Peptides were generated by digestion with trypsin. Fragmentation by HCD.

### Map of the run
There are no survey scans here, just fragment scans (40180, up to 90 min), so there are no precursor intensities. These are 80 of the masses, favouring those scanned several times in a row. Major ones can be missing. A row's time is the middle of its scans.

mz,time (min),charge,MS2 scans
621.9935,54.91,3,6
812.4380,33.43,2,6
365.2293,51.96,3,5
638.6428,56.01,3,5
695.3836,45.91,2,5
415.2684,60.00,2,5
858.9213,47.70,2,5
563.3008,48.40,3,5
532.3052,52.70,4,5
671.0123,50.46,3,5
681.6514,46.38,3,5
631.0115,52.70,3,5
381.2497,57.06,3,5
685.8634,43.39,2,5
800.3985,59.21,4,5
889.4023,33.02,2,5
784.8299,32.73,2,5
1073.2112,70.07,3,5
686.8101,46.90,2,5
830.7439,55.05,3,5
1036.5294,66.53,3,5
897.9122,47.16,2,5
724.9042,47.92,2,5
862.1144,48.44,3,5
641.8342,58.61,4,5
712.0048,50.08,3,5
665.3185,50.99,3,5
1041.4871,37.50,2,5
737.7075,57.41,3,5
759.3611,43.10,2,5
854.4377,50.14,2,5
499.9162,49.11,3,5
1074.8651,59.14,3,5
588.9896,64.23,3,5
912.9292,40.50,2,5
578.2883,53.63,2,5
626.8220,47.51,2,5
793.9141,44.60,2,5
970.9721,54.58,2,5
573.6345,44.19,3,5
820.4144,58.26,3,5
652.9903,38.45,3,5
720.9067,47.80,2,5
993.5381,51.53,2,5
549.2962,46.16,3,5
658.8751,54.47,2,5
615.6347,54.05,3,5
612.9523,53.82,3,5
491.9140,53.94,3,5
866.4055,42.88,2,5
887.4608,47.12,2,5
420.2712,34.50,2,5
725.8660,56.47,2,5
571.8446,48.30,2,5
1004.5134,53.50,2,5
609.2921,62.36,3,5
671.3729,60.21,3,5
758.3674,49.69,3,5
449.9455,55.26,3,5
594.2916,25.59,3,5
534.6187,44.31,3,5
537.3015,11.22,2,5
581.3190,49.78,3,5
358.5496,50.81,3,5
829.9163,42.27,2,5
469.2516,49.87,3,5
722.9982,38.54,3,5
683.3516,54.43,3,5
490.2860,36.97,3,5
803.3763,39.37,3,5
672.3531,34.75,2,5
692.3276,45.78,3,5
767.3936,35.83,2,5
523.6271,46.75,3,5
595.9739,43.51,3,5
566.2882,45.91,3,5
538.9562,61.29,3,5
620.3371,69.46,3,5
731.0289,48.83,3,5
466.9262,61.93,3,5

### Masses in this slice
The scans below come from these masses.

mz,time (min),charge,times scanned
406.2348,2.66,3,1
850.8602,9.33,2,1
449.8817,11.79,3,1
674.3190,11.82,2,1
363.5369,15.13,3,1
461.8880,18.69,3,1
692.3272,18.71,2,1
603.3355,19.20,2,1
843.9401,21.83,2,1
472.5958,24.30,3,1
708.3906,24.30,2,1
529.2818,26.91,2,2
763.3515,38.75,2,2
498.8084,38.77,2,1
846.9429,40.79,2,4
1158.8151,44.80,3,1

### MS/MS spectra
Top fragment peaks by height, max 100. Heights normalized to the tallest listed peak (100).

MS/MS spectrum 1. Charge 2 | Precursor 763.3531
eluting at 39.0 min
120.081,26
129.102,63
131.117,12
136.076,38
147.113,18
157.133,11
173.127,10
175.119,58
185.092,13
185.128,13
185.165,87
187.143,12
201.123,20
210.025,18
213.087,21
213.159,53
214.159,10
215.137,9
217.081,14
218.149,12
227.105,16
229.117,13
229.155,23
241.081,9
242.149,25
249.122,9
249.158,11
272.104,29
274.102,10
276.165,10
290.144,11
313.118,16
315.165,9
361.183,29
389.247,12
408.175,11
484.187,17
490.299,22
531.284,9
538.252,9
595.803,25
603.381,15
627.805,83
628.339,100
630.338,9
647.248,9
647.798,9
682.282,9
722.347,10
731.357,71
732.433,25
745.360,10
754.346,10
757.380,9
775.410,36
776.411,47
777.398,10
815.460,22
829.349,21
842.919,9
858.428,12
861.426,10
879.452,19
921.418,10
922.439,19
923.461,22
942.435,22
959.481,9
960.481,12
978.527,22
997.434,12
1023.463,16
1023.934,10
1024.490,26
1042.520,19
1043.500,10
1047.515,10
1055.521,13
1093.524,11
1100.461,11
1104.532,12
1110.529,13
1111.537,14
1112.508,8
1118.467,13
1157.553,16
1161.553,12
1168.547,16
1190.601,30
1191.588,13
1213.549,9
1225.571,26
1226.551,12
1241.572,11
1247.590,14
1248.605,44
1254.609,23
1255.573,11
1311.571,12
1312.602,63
Peak annotations:
m/z 136.076: Imm-Y
m/z 175.119: y1
m/z 272.104: b2
m/z 276.165: y2
m/z 389.247: y3
m/z 484.187: b4
m/z 490.299: y4
m/z 595.803: y10-CH4SO^2+
m/z 603.381: y5
m/z 627.805: y10^2+
m/z 647.248: b5
m/z 731.357: precursor-CH4SO^2+
m/z 732.433: y6
m/z 754.346: precursor-H2O^2+
m/z 815.460: y7-CH4SO
m/z 879.452: y7
m/z 978.527: y8-CH4SO
m/z 1042.520: y8
m/z 1157.553: y9
m/z 1190.601: y10-CH4SO
m/z 1254.609: y10
Plausible peptides: {"C(pyrocam)KPDYM(ox)ELTLTR": "fair"}

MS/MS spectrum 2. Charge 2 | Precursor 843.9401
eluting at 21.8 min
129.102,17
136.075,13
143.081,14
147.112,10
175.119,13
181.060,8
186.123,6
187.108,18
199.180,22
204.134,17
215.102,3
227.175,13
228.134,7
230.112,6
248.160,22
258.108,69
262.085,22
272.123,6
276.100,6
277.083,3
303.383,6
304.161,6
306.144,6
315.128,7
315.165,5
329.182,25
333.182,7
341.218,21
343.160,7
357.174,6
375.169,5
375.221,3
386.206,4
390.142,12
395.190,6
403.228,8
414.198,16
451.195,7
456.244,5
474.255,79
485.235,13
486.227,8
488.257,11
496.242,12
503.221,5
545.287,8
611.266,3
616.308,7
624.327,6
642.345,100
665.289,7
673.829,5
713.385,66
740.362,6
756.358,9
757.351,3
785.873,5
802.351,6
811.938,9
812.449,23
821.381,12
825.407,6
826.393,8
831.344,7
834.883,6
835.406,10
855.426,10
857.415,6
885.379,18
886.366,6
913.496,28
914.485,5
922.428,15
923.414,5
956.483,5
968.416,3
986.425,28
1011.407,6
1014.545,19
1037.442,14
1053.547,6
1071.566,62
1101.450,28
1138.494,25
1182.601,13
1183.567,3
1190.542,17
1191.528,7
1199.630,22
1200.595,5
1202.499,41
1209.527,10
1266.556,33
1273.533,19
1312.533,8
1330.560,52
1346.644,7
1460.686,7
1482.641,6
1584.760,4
Peak annotations:
m/z 129.102: y1-H2O
m/z 147.112: y1
m/z 199.180: a2
m/z 227.175: b2
m/z 228.134: internal IN
m/z 248.160: y2
m/z 262.085: internal NM(ox)
m/z 276.100: internal M(ox)Q
m/z 341.218: b3
m/z 375.169: internal INM(ox)
m/z 390.142: internal NM(ox)Q
m/z 395.190: internal PAPE
m/z 456.244: y4-H2O
m/z 474.255: y4
m/z 488.257: b4
m/z 496.242: internal PAPET
m/z 545.287: y5
m/z 616.308: b5
m/z 624.327: y6-H2O
m/z 642.345: y6
m/z 673.829: y13^2+
m/z 713.385: y7
m/z 757.351: b7-NH3
m/z 811.938: precursor-CH4SO^2+
m/z 812.449: y8
m/z 857.415: b8-H2O
m/z 913.496: y9
m/z 956.483: b9-H2O
m/z 1014.545: y10
m/z 1053.547: y11-H2O
m/z 1071.566: y11
m/z 1182.601: y12-NH3
m/z 1199.630: y12
m/z 1346.644: y13
m/z 1460.686: y14
Plausible peptides: {"IINM(ox)QGTTVAPAPETK": "firm"}

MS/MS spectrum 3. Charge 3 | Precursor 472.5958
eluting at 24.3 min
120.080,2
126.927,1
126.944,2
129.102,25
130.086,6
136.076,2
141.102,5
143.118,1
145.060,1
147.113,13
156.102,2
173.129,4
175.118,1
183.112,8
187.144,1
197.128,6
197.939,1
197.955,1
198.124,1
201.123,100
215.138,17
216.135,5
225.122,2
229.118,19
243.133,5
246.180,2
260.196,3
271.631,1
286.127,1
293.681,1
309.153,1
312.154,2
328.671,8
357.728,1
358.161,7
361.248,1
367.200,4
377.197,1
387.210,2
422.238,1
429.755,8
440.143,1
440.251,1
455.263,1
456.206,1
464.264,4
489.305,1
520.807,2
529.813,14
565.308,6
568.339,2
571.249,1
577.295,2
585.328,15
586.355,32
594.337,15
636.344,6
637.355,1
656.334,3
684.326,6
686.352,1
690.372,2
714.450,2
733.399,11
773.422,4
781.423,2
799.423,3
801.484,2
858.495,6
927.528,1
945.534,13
Peak annotations:
m/z 129.102: y1-H2O
m/z 130.086: y1-NH3
m/z 145.060: internal SG
m/z 147.113: y1
m/z 187.144: internal TL-CO
m/z 197.128: internal TL-H2O
m/z 198.124: internal SK-H2O
m/z 201.123: a2
m/z 215.138: internal TL
m/z 216.135: internal SK
m/z 225.122: internal LE-H2O
m/z 229.118: b2
m/z 243.133: internal LE
m/z 260.196: y2
m/z 293.681: y6^2+
m/z 357.728: y7^2+
m/z 358.161: b3
m/z 361.248: y3
m/z 429.755: y9^2+
m/z 440.251: internal PGATL
m/z 464.264: y10-H2O^2+
m/z 489.305: y5
m/z 520.807: y11-H2O^2+
m/z 529.813: y11^2+
m/z 568.339: y6-H2O
m/z 585.328: y12-H2O^2+
m/z 586.355: y6
m/z 594.337: y12^2+
m/z 684.326: b7-H2O
m/z 714.450: y7
m/z 801.484: y8
m/z 858.495: y9
m/z 927.528: y10-H2O
m/z 945.534: y10
Plausible peptides: {"DLELSGSKPGATLK": "firm"}

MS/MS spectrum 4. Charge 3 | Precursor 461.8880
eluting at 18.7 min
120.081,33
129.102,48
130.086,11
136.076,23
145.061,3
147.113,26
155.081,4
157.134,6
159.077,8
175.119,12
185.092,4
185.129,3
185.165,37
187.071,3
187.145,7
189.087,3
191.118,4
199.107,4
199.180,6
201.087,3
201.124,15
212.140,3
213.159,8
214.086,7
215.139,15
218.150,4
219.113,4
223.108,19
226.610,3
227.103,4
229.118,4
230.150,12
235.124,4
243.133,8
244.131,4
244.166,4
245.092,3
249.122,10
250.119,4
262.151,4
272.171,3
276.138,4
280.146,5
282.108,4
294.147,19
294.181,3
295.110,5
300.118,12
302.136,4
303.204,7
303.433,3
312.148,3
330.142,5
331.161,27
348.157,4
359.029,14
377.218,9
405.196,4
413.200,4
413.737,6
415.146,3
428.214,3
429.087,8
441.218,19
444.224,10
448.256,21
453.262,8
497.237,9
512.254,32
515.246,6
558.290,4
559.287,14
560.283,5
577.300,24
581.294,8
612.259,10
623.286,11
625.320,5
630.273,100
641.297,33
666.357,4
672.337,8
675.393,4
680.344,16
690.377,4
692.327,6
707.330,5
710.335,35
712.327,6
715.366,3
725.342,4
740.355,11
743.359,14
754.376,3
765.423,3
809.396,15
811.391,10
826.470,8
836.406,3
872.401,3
Peak annotations:
m/z 120.081: Imm-F
m/z 129.102: y1-H2O
m/z 130.086: y1-NH3
m/z 147.113: y1
m/z 199.107: b2-NH3
m/z 230.150: y2-CH4SO
m/z 249.122: b5-H2O^2+
m/z 276.138: y2-H2O
m/z 282.108: internal SDP-H2O
m/z 294.147: y2
m/z 300.118: internal SDP
m/z 312.148: y5-H2O^2+
m/z 330.142: internal EAF-H2O
m/z 331.161: b3
m/z 348.157: internal EAF
m/z 377.218: y3-CH4SO
m/z 413.200: internal PSDI
m/z 415.146: internal DPSD
m/z 428.214: b4
m/z 441.218: y3
m/z 448.256: y4-CH4SO
m/z 497.237: b5-H2O
m/z 512.254: y4
m/z 515.246: b5
m/z 577.300: y5-CH4SO
m/z 612.259: b6-H2O
m/z 623.286: y5-H2O
m/z 630.273: b6
m/z 641.297: y5
m/z 692.327: precursor^2+
m/z 715.366: a7
m/z 725.342: b7-H2O
m/z 743.359: b7
m/z 754.376: y6
m/z 872.401: b8
Plausible peptides: {"KSDPSDIEAFM(ox)K": "firm"}

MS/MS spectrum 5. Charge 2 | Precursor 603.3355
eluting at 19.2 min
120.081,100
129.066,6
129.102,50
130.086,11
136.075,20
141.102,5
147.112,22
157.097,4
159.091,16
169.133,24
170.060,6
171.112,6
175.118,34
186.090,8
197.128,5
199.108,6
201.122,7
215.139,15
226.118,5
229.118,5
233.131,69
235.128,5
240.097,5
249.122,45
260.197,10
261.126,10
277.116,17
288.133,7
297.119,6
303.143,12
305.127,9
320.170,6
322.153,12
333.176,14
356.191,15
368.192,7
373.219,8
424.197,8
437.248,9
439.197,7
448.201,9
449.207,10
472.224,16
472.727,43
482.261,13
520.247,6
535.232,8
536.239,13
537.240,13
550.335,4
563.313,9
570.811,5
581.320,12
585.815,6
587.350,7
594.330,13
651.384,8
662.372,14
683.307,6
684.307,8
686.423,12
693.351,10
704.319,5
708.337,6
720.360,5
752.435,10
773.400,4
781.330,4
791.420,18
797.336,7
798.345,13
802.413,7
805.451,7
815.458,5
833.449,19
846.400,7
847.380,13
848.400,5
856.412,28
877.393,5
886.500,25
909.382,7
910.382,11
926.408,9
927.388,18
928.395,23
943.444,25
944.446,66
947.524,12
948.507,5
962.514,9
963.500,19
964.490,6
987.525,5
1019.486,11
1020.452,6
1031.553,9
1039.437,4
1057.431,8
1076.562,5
Peak annotations:
m/z 136.075: Imm-Y
m/z 175.118: y1
m/z 303.143: b2-NH3
m/z 320.170: b2
m/z 356.191: y3-NH3
m/z 373.219: y3
m/z 520.247: b4
m/z 587.350: y5
m/z 594.330: precursor-H2O^2+
m/z 686.423: y6
m/z 720.360: b6
m/z 805.451: a7
m/z 815.458: y7
m/z 833.449: b7
m/z 886.500: y8
m/z 1031.553: b9
Plausible peptides: {"YRAEVTIPTR": "good"}

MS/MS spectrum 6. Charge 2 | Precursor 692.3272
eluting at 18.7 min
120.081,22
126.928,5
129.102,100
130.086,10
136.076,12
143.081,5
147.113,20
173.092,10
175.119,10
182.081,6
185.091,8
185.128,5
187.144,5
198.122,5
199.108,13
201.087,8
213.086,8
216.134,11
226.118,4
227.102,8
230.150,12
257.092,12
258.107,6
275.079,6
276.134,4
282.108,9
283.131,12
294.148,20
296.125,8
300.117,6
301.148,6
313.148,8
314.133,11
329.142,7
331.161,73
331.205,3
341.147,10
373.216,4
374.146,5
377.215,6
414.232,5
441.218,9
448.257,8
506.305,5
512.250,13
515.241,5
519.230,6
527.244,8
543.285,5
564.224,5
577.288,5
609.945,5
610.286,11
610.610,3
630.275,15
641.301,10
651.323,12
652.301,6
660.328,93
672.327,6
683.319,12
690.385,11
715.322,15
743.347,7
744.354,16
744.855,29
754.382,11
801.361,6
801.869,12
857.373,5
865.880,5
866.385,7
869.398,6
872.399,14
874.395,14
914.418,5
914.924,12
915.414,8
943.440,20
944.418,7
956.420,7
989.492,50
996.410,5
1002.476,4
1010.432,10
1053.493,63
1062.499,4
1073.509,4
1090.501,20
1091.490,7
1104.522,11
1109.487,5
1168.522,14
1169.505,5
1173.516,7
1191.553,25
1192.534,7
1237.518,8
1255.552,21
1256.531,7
Same neutral mass as scan 4, in a different charge state and at about the same time. Recurring here: that scan's b7, b8, y1, y2, y3, y4, y5 and y6.
Peak annotations:
m/z 120.081: Imm-F
m/z 129.102: y1-H2O
m/z 130.086: y1-NH3
m/z 147.113: y1
m/z 198.122: b2-H2O
m/z 199.108: b2-NH3
m/z 216.134: b2
m/z 230.150: y2-CH4SO
m/z 282.108: internal SDP-H2O
m/z 294.148: y2
m/z 300.117: internal SDP
m/z 313.148: b3-H2O
m/z 314.133: b3-NH3
m/z 331.161: b3
m/z 377.215: y3-CH4SO
m/z 441.218: y3
m/z 448.257: y4-CH4SO
m/z 512.250: y4
m/z 515.241: b5
m/z 527.244: y9^2+
m/z 630.275: b6
m/z 641.301: y5
m/z 660.328: precursor-CH4SO^2+
m/z 683.319: precursor-H2O^2+
m/z 690.385: y6-CH4SO
m/z 743.347: b7
m/z 754.382: y6
m/z 869.398: y7
m/z 872.399: b8
m/z 943.440: b9
m/z 989.492: y9-CH4SO
m/z 1053.493: y9
m/z 1090.501: b10
m/z 1104.522: y10-CH4SO
m/z 1168.522: y10
m/z 1191.553: y11-CH4SO
m/z 1255.552: y11
Plausible peptides: {"KSDPSDIEAFM(ox)K": "firm"}

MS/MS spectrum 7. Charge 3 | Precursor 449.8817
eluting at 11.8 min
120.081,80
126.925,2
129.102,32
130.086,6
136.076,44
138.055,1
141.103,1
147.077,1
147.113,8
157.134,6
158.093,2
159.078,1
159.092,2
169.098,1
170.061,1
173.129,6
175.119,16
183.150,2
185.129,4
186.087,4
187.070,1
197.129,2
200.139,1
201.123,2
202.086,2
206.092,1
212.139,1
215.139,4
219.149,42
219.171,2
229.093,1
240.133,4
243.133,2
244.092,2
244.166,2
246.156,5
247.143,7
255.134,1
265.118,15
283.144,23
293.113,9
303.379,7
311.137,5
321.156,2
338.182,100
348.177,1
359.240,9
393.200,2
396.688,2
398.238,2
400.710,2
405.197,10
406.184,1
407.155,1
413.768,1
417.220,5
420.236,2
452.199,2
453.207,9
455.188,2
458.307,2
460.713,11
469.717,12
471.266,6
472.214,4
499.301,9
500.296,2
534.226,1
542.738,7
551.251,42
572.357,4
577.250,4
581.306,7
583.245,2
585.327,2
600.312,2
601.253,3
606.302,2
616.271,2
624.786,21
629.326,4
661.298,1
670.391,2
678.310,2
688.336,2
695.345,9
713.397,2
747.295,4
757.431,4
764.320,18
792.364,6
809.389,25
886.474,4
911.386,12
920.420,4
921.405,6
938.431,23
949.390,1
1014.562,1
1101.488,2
Peak annotations:
m/z 120.081: Imm-F
m/z 136.076: Imm-Y
m/z 158.093: y1-NH3
m/z 175.119: y1
m/z 219.149: a2
m/z 229.093: internal NN
m/z 244.092: internal EN
m/z 247.143: b2
m/z 265.118: internal YE-CO
m/z 283.144: internal FY-CO
m/z 293.113: internal YE
m/z 311.137: internal FY
m/z 321.156: y2-NH3
m/z 338.182: y2
m/z 348.177: y5^2+
m/z 396.688: y6-NH3^2+
m/z 405.197: y6^2+
m/z 407.155: internal YEN
m/z 453.207: y3
m/z 460.713: y7-H2O^2+
m/z 469.717: y7^2+
m/z 472.214: internal NNKD
m/z 542.738: y8-NH3^2+
m/z 551.251: y8^2+
m/z 581.306: y4
m/z 616.271: y9-NH3^2+
m/z 624.786: y9^2+
m/z 695.345: y5
m/z 792.364: y6-NH3
m/z 809.389: y6
m/z 920.420: y7-H2O
m/z 921.405: y7-NH3
m/z 938.431: y7
m/z 1101.488: y8
Plausible peptides: {"VFYENNKDYR": "firm"}

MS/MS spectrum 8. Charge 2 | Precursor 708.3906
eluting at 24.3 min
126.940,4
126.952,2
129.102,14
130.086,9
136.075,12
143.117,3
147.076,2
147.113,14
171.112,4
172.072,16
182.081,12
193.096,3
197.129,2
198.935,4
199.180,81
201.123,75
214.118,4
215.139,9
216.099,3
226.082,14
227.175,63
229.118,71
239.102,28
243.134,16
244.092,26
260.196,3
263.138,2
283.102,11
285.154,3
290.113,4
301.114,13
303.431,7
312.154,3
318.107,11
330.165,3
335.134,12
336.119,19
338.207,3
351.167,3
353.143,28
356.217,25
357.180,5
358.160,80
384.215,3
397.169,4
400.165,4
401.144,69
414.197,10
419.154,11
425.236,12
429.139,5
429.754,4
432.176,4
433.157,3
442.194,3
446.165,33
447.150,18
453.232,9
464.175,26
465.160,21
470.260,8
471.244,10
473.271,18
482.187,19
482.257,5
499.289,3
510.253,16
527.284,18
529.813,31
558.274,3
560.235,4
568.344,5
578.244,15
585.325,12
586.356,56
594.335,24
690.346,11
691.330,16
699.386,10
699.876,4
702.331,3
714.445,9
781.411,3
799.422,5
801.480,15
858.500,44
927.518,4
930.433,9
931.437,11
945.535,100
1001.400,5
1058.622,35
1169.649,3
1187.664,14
Same neutral mass as scan 3, at another charge and at about the same time. The peaks in common include scan 3's y6, y7, y8, y9, y9^2+, y10, y11^2+ and y12^2+.
Peak annotations:
m/z 129.102: y1-H2O
m/z 130.086: y1-NH3
m/z 147.113: y1
m/z 197.129: internal TL-H2O
m/z 201.123: a2
m/z 215.139: internal TL
m/z 229.118: b2
m/z 243.134: internal LE
m/z 260.196: y2
m/z 330.165: a3
m/z 338.207: internal LEL-H2O
m/z 356.217: internal LEL
m/z 358.160: b3
m/z 429.754: y9^2+
m/z 453.232: b4-H2O
m/z 471.244: b4
m/z 473.271: y10^2+
m/z 529.813: y11^2+
m/z 558.274: b5
m/z 568.344: y6-H2O
m/z 585.325: y12-H2O^2+
m/z 586.356: y6
m/z 594.335: y12^2+
m/z 699.386: precursor-H2O^2+
m/z 699.876: precursor-NH3^2+
m/z 702.331: b7
m/z 714.445: y7
m/z 801.480: y8
m/z 858.500: y9
m/z 927.518: y10-H2O
m/z 945.535: y10
m/z 1058.622: y11
m/z 1169.649: y12-H2O
m/z 1187.664: y12
Plausible peptides: {"DLELSGSKPGATLK": "firm"}

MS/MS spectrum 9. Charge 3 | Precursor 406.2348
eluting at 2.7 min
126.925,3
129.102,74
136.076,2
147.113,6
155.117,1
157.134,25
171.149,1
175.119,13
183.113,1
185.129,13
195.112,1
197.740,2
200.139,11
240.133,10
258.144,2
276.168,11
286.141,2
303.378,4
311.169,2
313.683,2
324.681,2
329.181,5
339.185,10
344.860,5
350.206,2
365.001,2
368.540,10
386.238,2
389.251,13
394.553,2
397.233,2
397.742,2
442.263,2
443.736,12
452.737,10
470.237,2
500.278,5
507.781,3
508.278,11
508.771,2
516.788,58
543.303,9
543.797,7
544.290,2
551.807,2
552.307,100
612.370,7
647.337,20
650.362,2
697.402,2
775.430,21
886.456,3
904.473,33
Peak annotations:
m/z 157.134: a2
m/z 175.119: y1
m/z 185.129: b2
m/z 200.139: internal AK
m/z 240.133: internal KE-H2O
m/z 258.144: internal KE
m/z 276.168: y2
m/z 329.181: internal AKE
m/z 344.860: y8^3+
m/z 350.206: b6^2+
m/z 368.540: y9^3+
m/z 386.238: internal KEK
m/z 389.251: y3
m/z 442.263: b4
m/z 443.736: y7-H2O^2+
m/z 452.737: y7^2+
m/z 500.278: y4-H2O
m/z 507.781: y8-H2O^2+
m/z 508.278: y8-NH3^2+
m/z 516.788: y8^2+
m/z 543.303: y9-H2O^2+
m/z 543.797: y9-NH3^2+
m/z 552.307: y9^2+
m/z 647.337: y5
m/z 775.430: y6
m/z 886.456: y7-H2O
m/z 904.473: y7
Plausible peptides: {"LAKEKEELTR": "firm"}

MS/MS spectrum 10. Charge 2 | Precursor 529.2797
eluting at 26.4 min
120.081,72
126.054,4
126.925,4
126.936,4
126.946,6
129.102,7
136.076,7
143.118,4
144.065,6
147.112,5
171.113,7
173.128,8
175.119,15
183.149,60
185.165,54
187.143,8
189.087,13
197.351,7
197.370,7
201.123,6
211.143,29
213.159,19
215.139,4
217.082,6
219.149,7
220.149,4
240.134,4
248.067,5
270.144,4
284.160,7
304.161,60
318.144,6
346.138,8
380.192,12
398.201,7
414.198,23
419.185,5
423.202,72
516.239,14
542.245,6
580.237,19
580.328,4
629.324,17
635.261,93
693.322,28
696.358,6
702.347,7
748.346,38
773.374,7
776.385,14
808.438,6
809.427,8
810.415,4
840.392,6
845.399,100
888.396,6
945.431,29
Peak annotations:
m/z 175.119: y1
m/z 183.149: internal LP-CO
m/z 185.165: a2
m/z 187.143: internal LT-CO
m/z 189.087: internal TD-CO
m/z 211.143: internal LP
m/z 213.159: b2
m/z 215.139: internal LT
m/z 217.082: internal TD
m/z 304.161: y2
m/z 414.198: y7-H2O^2+
m/z 419.185: y3
m/z 423.202: y7^2+
m/z 542.245: internal PLTDD
m/z 635.261: y5
m/z 748.346: y6
m/z 845.399: y7
Plausible peptides: {"VLPLTDDER": "firm"}

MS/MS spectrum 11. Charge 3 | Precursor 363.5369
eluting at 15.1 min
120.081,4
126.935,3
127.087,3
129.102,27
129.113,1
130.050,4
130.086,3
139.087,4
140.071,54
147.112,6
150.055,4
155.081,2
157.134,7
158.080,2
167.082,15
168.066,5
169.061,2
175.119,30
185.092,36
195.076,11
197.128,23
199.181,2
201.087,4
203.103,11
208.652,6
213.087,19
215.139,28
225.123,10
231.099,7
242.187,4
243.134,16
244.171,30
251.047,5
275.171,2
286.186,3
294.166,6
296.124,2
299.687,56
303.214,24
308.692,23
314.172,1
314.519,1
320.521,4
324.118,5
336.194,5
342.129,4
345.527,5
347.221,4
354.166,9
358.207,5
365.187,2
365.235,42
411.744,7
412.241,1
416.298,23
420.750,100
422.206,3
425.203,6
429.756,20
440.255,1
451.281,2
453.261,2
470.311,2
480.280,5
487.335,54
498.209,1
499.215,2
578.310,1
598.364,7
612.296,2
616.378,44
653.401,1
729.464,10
Peak annotations:
m/z 129.113: Imm-R
m/z 175.119: y1
m/z 201.087: internal EA
m/z 203.103: a2
m/z 208.652: y3^2+
m/z 213.087: b2-H2O
m/z 215.139: internal EL-CO
m/z 225.123: internal EL-H2O
m/z 231.099: b2
m/z 242.187: internal LK
m/z 243.134: internal EL
m/z 244.171: y4^2+
m/z 286.186: y2-NH3
m/z 299.687: y5-H2O^2+
m/z 303.214: y2
m/z 308.692: y5^2+
m/z 314.172: internal LEA
m/z 320.521: y8^3+
m/z 342.129: b3-H2O
m/z 365.235: y6^2+
m/z 416.298: y3
m/z 420.750: y7-H2O^2+
m/z 429.756: y7^2+
m/z 470.311: y4-NH3
m/z 480.280: y8^2+
m/z 487.335: y4
m/z 598.364: y5-H2O
m/z 616.378: y5
m/z 729.464: y6
Plausible peptides: {"ETELEALKR": "firm"}

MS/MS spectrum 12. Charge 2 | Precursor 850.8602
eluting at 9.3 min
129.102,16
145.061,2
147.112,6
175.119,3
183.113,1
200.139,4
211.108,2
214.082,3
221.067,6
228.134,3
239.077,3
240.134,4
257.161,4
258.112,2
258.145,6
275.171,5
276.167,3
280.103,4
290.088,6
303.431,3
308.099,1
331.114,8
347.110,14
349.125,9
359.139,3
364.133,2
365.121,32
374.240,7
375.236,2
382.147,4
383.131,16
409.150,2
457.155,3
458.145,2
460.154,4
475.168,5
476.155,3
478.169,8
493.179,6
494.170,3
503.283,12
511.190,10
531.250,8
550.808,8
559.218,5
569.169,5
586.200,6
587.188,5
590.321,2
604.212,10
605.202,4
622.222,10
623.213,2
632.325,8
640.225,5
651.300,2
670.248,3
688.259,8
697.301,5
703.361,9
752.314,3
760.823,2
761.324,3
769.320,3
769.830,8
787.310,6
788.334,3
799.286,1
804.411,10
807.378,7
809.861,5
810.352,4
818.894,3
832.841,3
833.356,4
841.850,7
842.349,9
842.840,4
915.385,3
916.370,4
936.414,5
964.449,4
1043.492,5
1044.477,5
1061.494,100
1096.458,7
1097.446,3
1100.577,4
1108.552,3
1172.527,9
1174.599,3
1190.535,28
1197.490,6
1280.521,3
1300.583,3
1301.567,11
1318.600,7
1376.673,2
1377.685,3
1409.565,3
Peak annotations:
m/z 175.119: y1
m/z 200.139: a2
m/z 211.108: b2-NH3
m/z 228.134: b2
m/z 276.167: y2
m/z 375.236: y3
m/z 590.321: y6
m/z 807.378: y8
m/z 841.850: precursor-H2O^2+
m/z 842.349: precursor-NH3^2+
m/z 936.414: y9
m/z 1096.458: y10
m/z 1197.490: y11
Plausible peptides: {"QVEM(ox)TC(cam)EGC(cam)SGAVTR": "good"}

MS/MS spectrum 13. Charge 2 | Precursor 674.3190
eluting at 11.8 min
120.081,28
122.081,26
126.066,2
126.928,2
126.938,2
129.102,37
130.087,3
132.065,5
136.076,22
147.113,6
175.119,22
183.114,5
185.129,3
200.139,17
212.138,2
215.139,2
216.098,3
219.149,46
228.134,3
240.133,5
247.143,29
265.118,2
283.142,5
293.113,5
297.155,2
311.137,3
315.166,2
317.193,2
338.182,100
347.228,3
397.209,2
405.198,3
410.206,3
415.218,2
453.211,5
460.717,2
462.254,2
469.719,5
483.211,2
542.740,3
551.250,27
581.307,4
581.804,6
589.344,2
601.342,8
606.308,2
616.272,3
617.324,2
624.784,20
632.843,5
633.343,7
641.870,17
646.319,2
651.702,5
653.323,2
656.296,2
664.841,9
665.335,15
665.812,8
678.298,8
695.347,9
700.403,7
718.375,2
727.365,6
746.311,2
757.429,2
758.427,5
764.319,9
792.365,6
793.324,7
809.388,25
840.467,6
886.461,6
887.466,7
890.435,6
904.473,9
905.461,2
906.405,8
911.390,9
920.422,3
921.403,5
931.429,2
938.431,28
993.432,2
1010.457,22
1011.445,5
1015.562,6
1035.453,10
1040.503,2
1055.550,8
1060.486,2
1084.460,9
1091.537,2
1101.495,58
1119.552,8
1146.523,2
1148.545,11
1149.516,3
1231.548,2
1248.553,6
Same neutral mass as scan 7, at another charge and at about the same time. Recurring here: that scan's y5, y6, y6^2+, y7, y7^2+, y8, y8^2+ and y9^2+.
Peak annotations:
m/z 120.081: Imm-F
m/z 136.076: Imm-Y
m/z 175.119: y1
m/z 219.149: a2
m/z 247.143: b2
m/z 265.118: internal YE-CO
m/z 283.142: internal FY-CO
m/z 293.113: internal YE
m/z 311.137: internal FY
m/z 338.182: y2
m/z 405.198: y6^2+
m/z 410.206: b3
m/z 453.211: y3
m/z 460.717: y7-H2O^2+
m/z 469.719: y7^2+
m/z 542.740: y8-NH3^2+
m/z 551.250: y8^2+
m/z 581.307: y4
m/z 616.272: y9-NH3^2+
m/z 624.784: y9^2+
m/z 695.347: y5
m/z 792.365: y6-NH3
m/z 809.388: y6
m/z 920.422: y7-H2O
m/z 921.403: y7-NH3
m/z 938.431: y7
m/z 993.432: b8-NH3
m/z 1010.457: b8
m/z 1084.460: y8-NH3
m/z 1101.495: y8
m/z 1248.553: y9
Plausible peptides: {"VFYENNKDYR": "firm"}
Apparently also in the isolation window: QVSQGM(ox)VGQVAAR, charge 2, m/z 673.84; its peaks: b2 228.134, b3 315.166, y3 317.193, y6 601.342, b9 931.429, y11 1119.552

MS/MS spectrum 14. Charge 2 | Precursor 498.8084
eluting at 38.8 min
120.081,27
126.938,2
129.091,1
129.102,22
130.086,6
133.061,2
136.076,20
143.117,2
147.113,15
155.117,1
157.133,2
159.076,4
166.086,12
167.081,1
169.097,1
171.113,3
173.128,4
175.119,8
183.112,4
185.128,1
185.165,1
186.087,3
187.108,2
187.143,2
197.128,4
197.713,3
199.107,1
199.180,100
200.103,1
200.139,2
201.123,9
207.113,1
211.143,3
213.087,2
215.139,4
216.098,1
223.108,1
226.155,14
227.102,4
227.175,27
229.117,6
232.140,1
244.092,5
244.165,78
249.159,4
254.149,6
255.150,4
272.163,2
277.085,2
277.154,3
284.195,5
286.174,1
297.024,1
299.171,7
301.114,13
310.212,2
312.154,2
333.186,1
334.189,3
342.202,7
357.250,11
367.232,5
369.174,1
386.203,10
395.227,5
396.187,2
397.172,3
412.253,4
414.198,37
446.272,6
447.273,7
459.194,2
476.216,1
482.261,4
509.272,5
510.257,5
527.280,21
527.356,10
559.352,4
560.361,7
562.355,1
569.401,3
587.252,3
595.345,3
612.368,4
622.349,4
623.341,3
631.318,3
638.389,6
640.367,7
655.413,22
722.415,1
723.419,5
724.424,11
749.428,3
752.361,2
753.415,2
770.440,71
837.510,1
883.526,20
Peak annotations:
m/z 129.102: y1-H2O
m/z 130.086: y1-NH3
m/z 143.117: internal GL-CO
m/z 147.113: y1
m/z 171.113: internal GL
m/z 186.087: internal QG
m/z 199.180: a2
m/z 201.123: internal LD-CO
m/z 211.143: internal IP
m/z 216.098: internal DQ-CO
m/z 226.155: y2-H2O
m/z 227.175: b2
m/z 229.117: internal LD
m/z 244.092: internal DQ
m/z 244.165: y2
m/z 284.195: internal GLI
m/z 299.171: internal QGL
m/z 301.114: internal DQG
m/z 342.202: b3
m/z 357.250: y3
m/z 412.253: internal QGLI
m/z 414.198: internal LDQG
m/z 509.272: b5-H2O
m/z 510.257: b5-NH3
m/z 527.280: b5
m/z 527.356: y5
m/z 612.368: a6
m/z 622.349: b6-H2O
m/z 623.341: b6-NH3
m/z 638.389: y6-NH3
m/z 640.367: b6
m/z 655.413: y6
m/z 753.415: y7-NH3
m/z 770.440: y7
m/z 883.526: y8
Plausible peptides: {"LLDQGLIPK": "firm"}

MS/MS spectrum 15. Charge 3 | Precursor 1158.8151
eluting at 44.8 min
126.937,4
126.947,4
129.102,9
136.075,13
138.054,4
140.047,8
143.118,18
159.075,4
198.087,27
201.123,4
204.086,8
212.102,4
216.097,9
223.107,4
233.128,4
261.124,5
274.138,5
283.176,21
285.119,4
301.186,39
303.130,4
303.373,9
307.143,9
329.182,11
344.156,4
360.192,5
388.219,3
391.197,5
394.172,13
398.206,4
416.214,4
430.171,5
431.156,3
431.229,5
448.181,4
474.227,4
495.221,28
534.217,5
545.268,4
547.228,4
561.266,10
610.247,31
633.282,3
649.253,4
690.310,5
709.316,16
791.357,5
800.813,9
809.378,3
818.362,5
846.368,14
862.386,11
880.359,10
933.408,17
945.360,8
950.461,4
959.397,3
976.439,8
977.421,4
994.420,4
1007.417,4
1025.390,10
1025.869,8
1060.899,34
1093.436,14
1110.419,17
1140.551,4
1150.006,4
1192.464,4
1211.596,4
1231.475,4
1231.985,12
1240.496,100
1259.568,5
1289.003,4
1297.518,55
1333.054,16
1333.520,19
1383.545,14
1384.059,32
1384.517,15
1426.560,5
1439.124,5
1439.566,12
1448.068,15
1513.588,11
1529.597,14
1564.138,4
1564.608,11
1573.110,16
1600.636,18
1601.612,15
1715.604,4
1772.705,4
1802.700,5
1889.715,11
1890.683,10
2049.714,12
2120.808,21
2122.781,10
Peak annotations:
m/z 129.102: y1-H2O
m/z 136.075: Imm-Y
m/z 159.075: b2
m/z 198.087: b3-H2O
m/z 201.123: internal IS
m/z 212.102: internal NP
m/z 216.097: b3
m/z 233.128: internal PY-CO
m/z 261.124: internal PY
m/z 301.186: a4
m/z 307.143: y2
m/z 329.182: b4
m/z 360.192: internal PYV
m/z 388.219: a5
m/z 394.172: y3
m/z 398.206: b5-H2O
m/z 416.214: b5
m/z 431.229: internal PYVA
m/z 495.221: y4
m/z 547.228: y9^2+
m/z 561.266: b6-H2O
m/z 610.247: y5
m/z 690.310: b7-H2O
m/z 709.316: y6
m/z 791.357: b8-H2O
m/z 800.813: y14^2+
m/z 809.378: b8
m/z 846.368: y7
m/z 862.386: b9-H2O
m/z 933.408: y8
m/z 945.360: y17^2+
m/z 976.439: b10-H2O
m/z 977.421: b10-NH3
m/z 1025.390: y18^2+
m/z 1060.899: y19^2+
m/z 1093.436: y9
m/z 1110.419: y20^2+
m/z 1231.475: y22-H2O^2+
m/z 1231.985: y22-NH3^2+
m/z 1240.496: y10
m/z 1289.003: y23-NH3^2+
m/z 1297.518: y11
m/z 1333.054: y24^2+
m/z 1383.545: y25^2+
m/z 1384.059: y25^2+ isotope
m/z 1426.560: y12
m/z 1439.566: y26-NH3^2+
m/z 1448.068: y26^2+
m/z 1513.588: y13
m/z 1529.597: y27^2+
m/z 1564.138: y28-H2O^2+
m/z 1564.608: y28-NH3^2+
m/z 1573.110: y28^2+
m/z 1600.636: y14
m/z 1802.700: y16
m/z 1889.715: y17
m/z 2120.808: y19
Plausible peptides: {"GTGISYETANPYVAC(cam)SSDSSEGFC(cam)SHVDTSC(cam)K selected as M+1": "firm"}

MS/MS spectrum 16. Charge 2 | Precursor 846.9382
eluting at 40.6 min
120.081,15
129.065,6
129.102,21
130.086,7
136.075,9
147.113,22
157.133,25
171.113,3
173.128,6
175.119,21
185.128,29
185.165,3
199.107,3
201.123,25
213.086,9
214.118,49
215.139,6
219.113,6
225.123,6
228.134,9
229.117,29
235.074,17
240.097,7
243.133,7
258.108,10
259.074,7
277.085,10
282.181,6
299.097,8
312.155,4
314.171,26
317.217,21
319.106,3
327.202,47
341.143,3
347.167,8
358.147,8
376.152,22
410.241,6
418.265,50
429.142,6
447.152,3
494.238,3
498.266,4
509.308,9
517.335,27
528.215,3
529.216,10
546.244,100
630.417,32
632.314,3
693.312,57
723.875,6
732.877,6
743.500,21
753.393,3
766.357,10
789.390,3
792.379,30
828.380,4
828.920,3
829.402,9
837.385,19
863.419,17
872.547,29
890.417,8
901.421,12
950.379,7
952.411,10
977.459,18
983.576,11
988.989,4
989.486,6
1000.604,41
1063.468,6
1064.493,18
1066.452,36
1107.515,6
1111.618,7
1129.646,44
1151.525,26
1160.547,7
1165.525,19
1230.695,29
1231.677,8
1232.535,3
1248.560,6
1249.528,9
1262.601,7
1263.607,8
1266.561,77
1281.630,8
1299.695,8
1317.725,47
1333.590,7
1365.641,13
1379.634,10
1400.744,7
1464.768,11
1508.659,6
Peak annotations:
m/z 129.102: y1-H2O
m/z 130.086: y1-NH3
m/z 147.113: y1
m/z 201.123: a2
m/z 229.117: b2
m/z 312.155: b3-CH4SO
m/z 317.217: y3
m/z 358.147: b3-H2O
m/z 376.152: b3
m/z 418.265: y4
m/z 517.335: y5
m/z 630.417: y6
m/z 723.875: y13-H2O^2+
m/z 732.877: y13^2+
m/z 743.500: y7
m/z 872.547: y8
m/z 950.379: b8
m/z 983.576: y9-NH3
m/z 1000.604: y9
m/z 1063.468: b9
m/z 1111.618: y10-H2O
m/z 1129.646: y10
m/z 1230.695: y11
m/z 1299.695: y12-H2O
m/z 1317.725: y12
m/z 1464.768: y13
Plausible peptides: {"VEM(ox)STEQEILVTGIK": "firm"}

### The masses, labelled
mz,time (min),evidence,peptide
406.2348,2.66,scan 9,LAKEKEELTR
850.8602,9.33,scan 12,QVEM(ox)TC(cam)EGC(cam)SGAVTR
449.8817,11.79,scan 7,VFYENNKDYR
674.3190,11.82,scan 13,VFYENNKDYR
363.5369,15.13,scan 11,ETELEALKR
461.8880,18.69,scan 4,KSDPSDIEAFM(ox)K
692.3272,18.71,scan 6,KSDPSDIEAFM(ox)K
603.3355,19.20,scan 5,YRAEVTIPTR
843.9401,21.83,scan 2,IINM(ox)QGTTVAPAPETK
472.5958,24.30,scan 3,DLELSGSKPGATLK
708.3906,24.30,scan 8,DLELSGSKPGATLK
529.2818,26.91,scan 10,VLPLTDDER
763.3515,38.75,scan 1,C(pyrocam)KPDYM(ox)ELTLTR (uncertain)
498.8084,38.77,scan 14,LLDQGLIPK
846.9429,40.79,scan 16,VEM(ox)STEQEILVTGIK
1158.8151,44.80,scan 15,GTGISYETANPYVAC(cam)SSDSSEGFC(cam)SHVDTSC(cam)K selected as M+1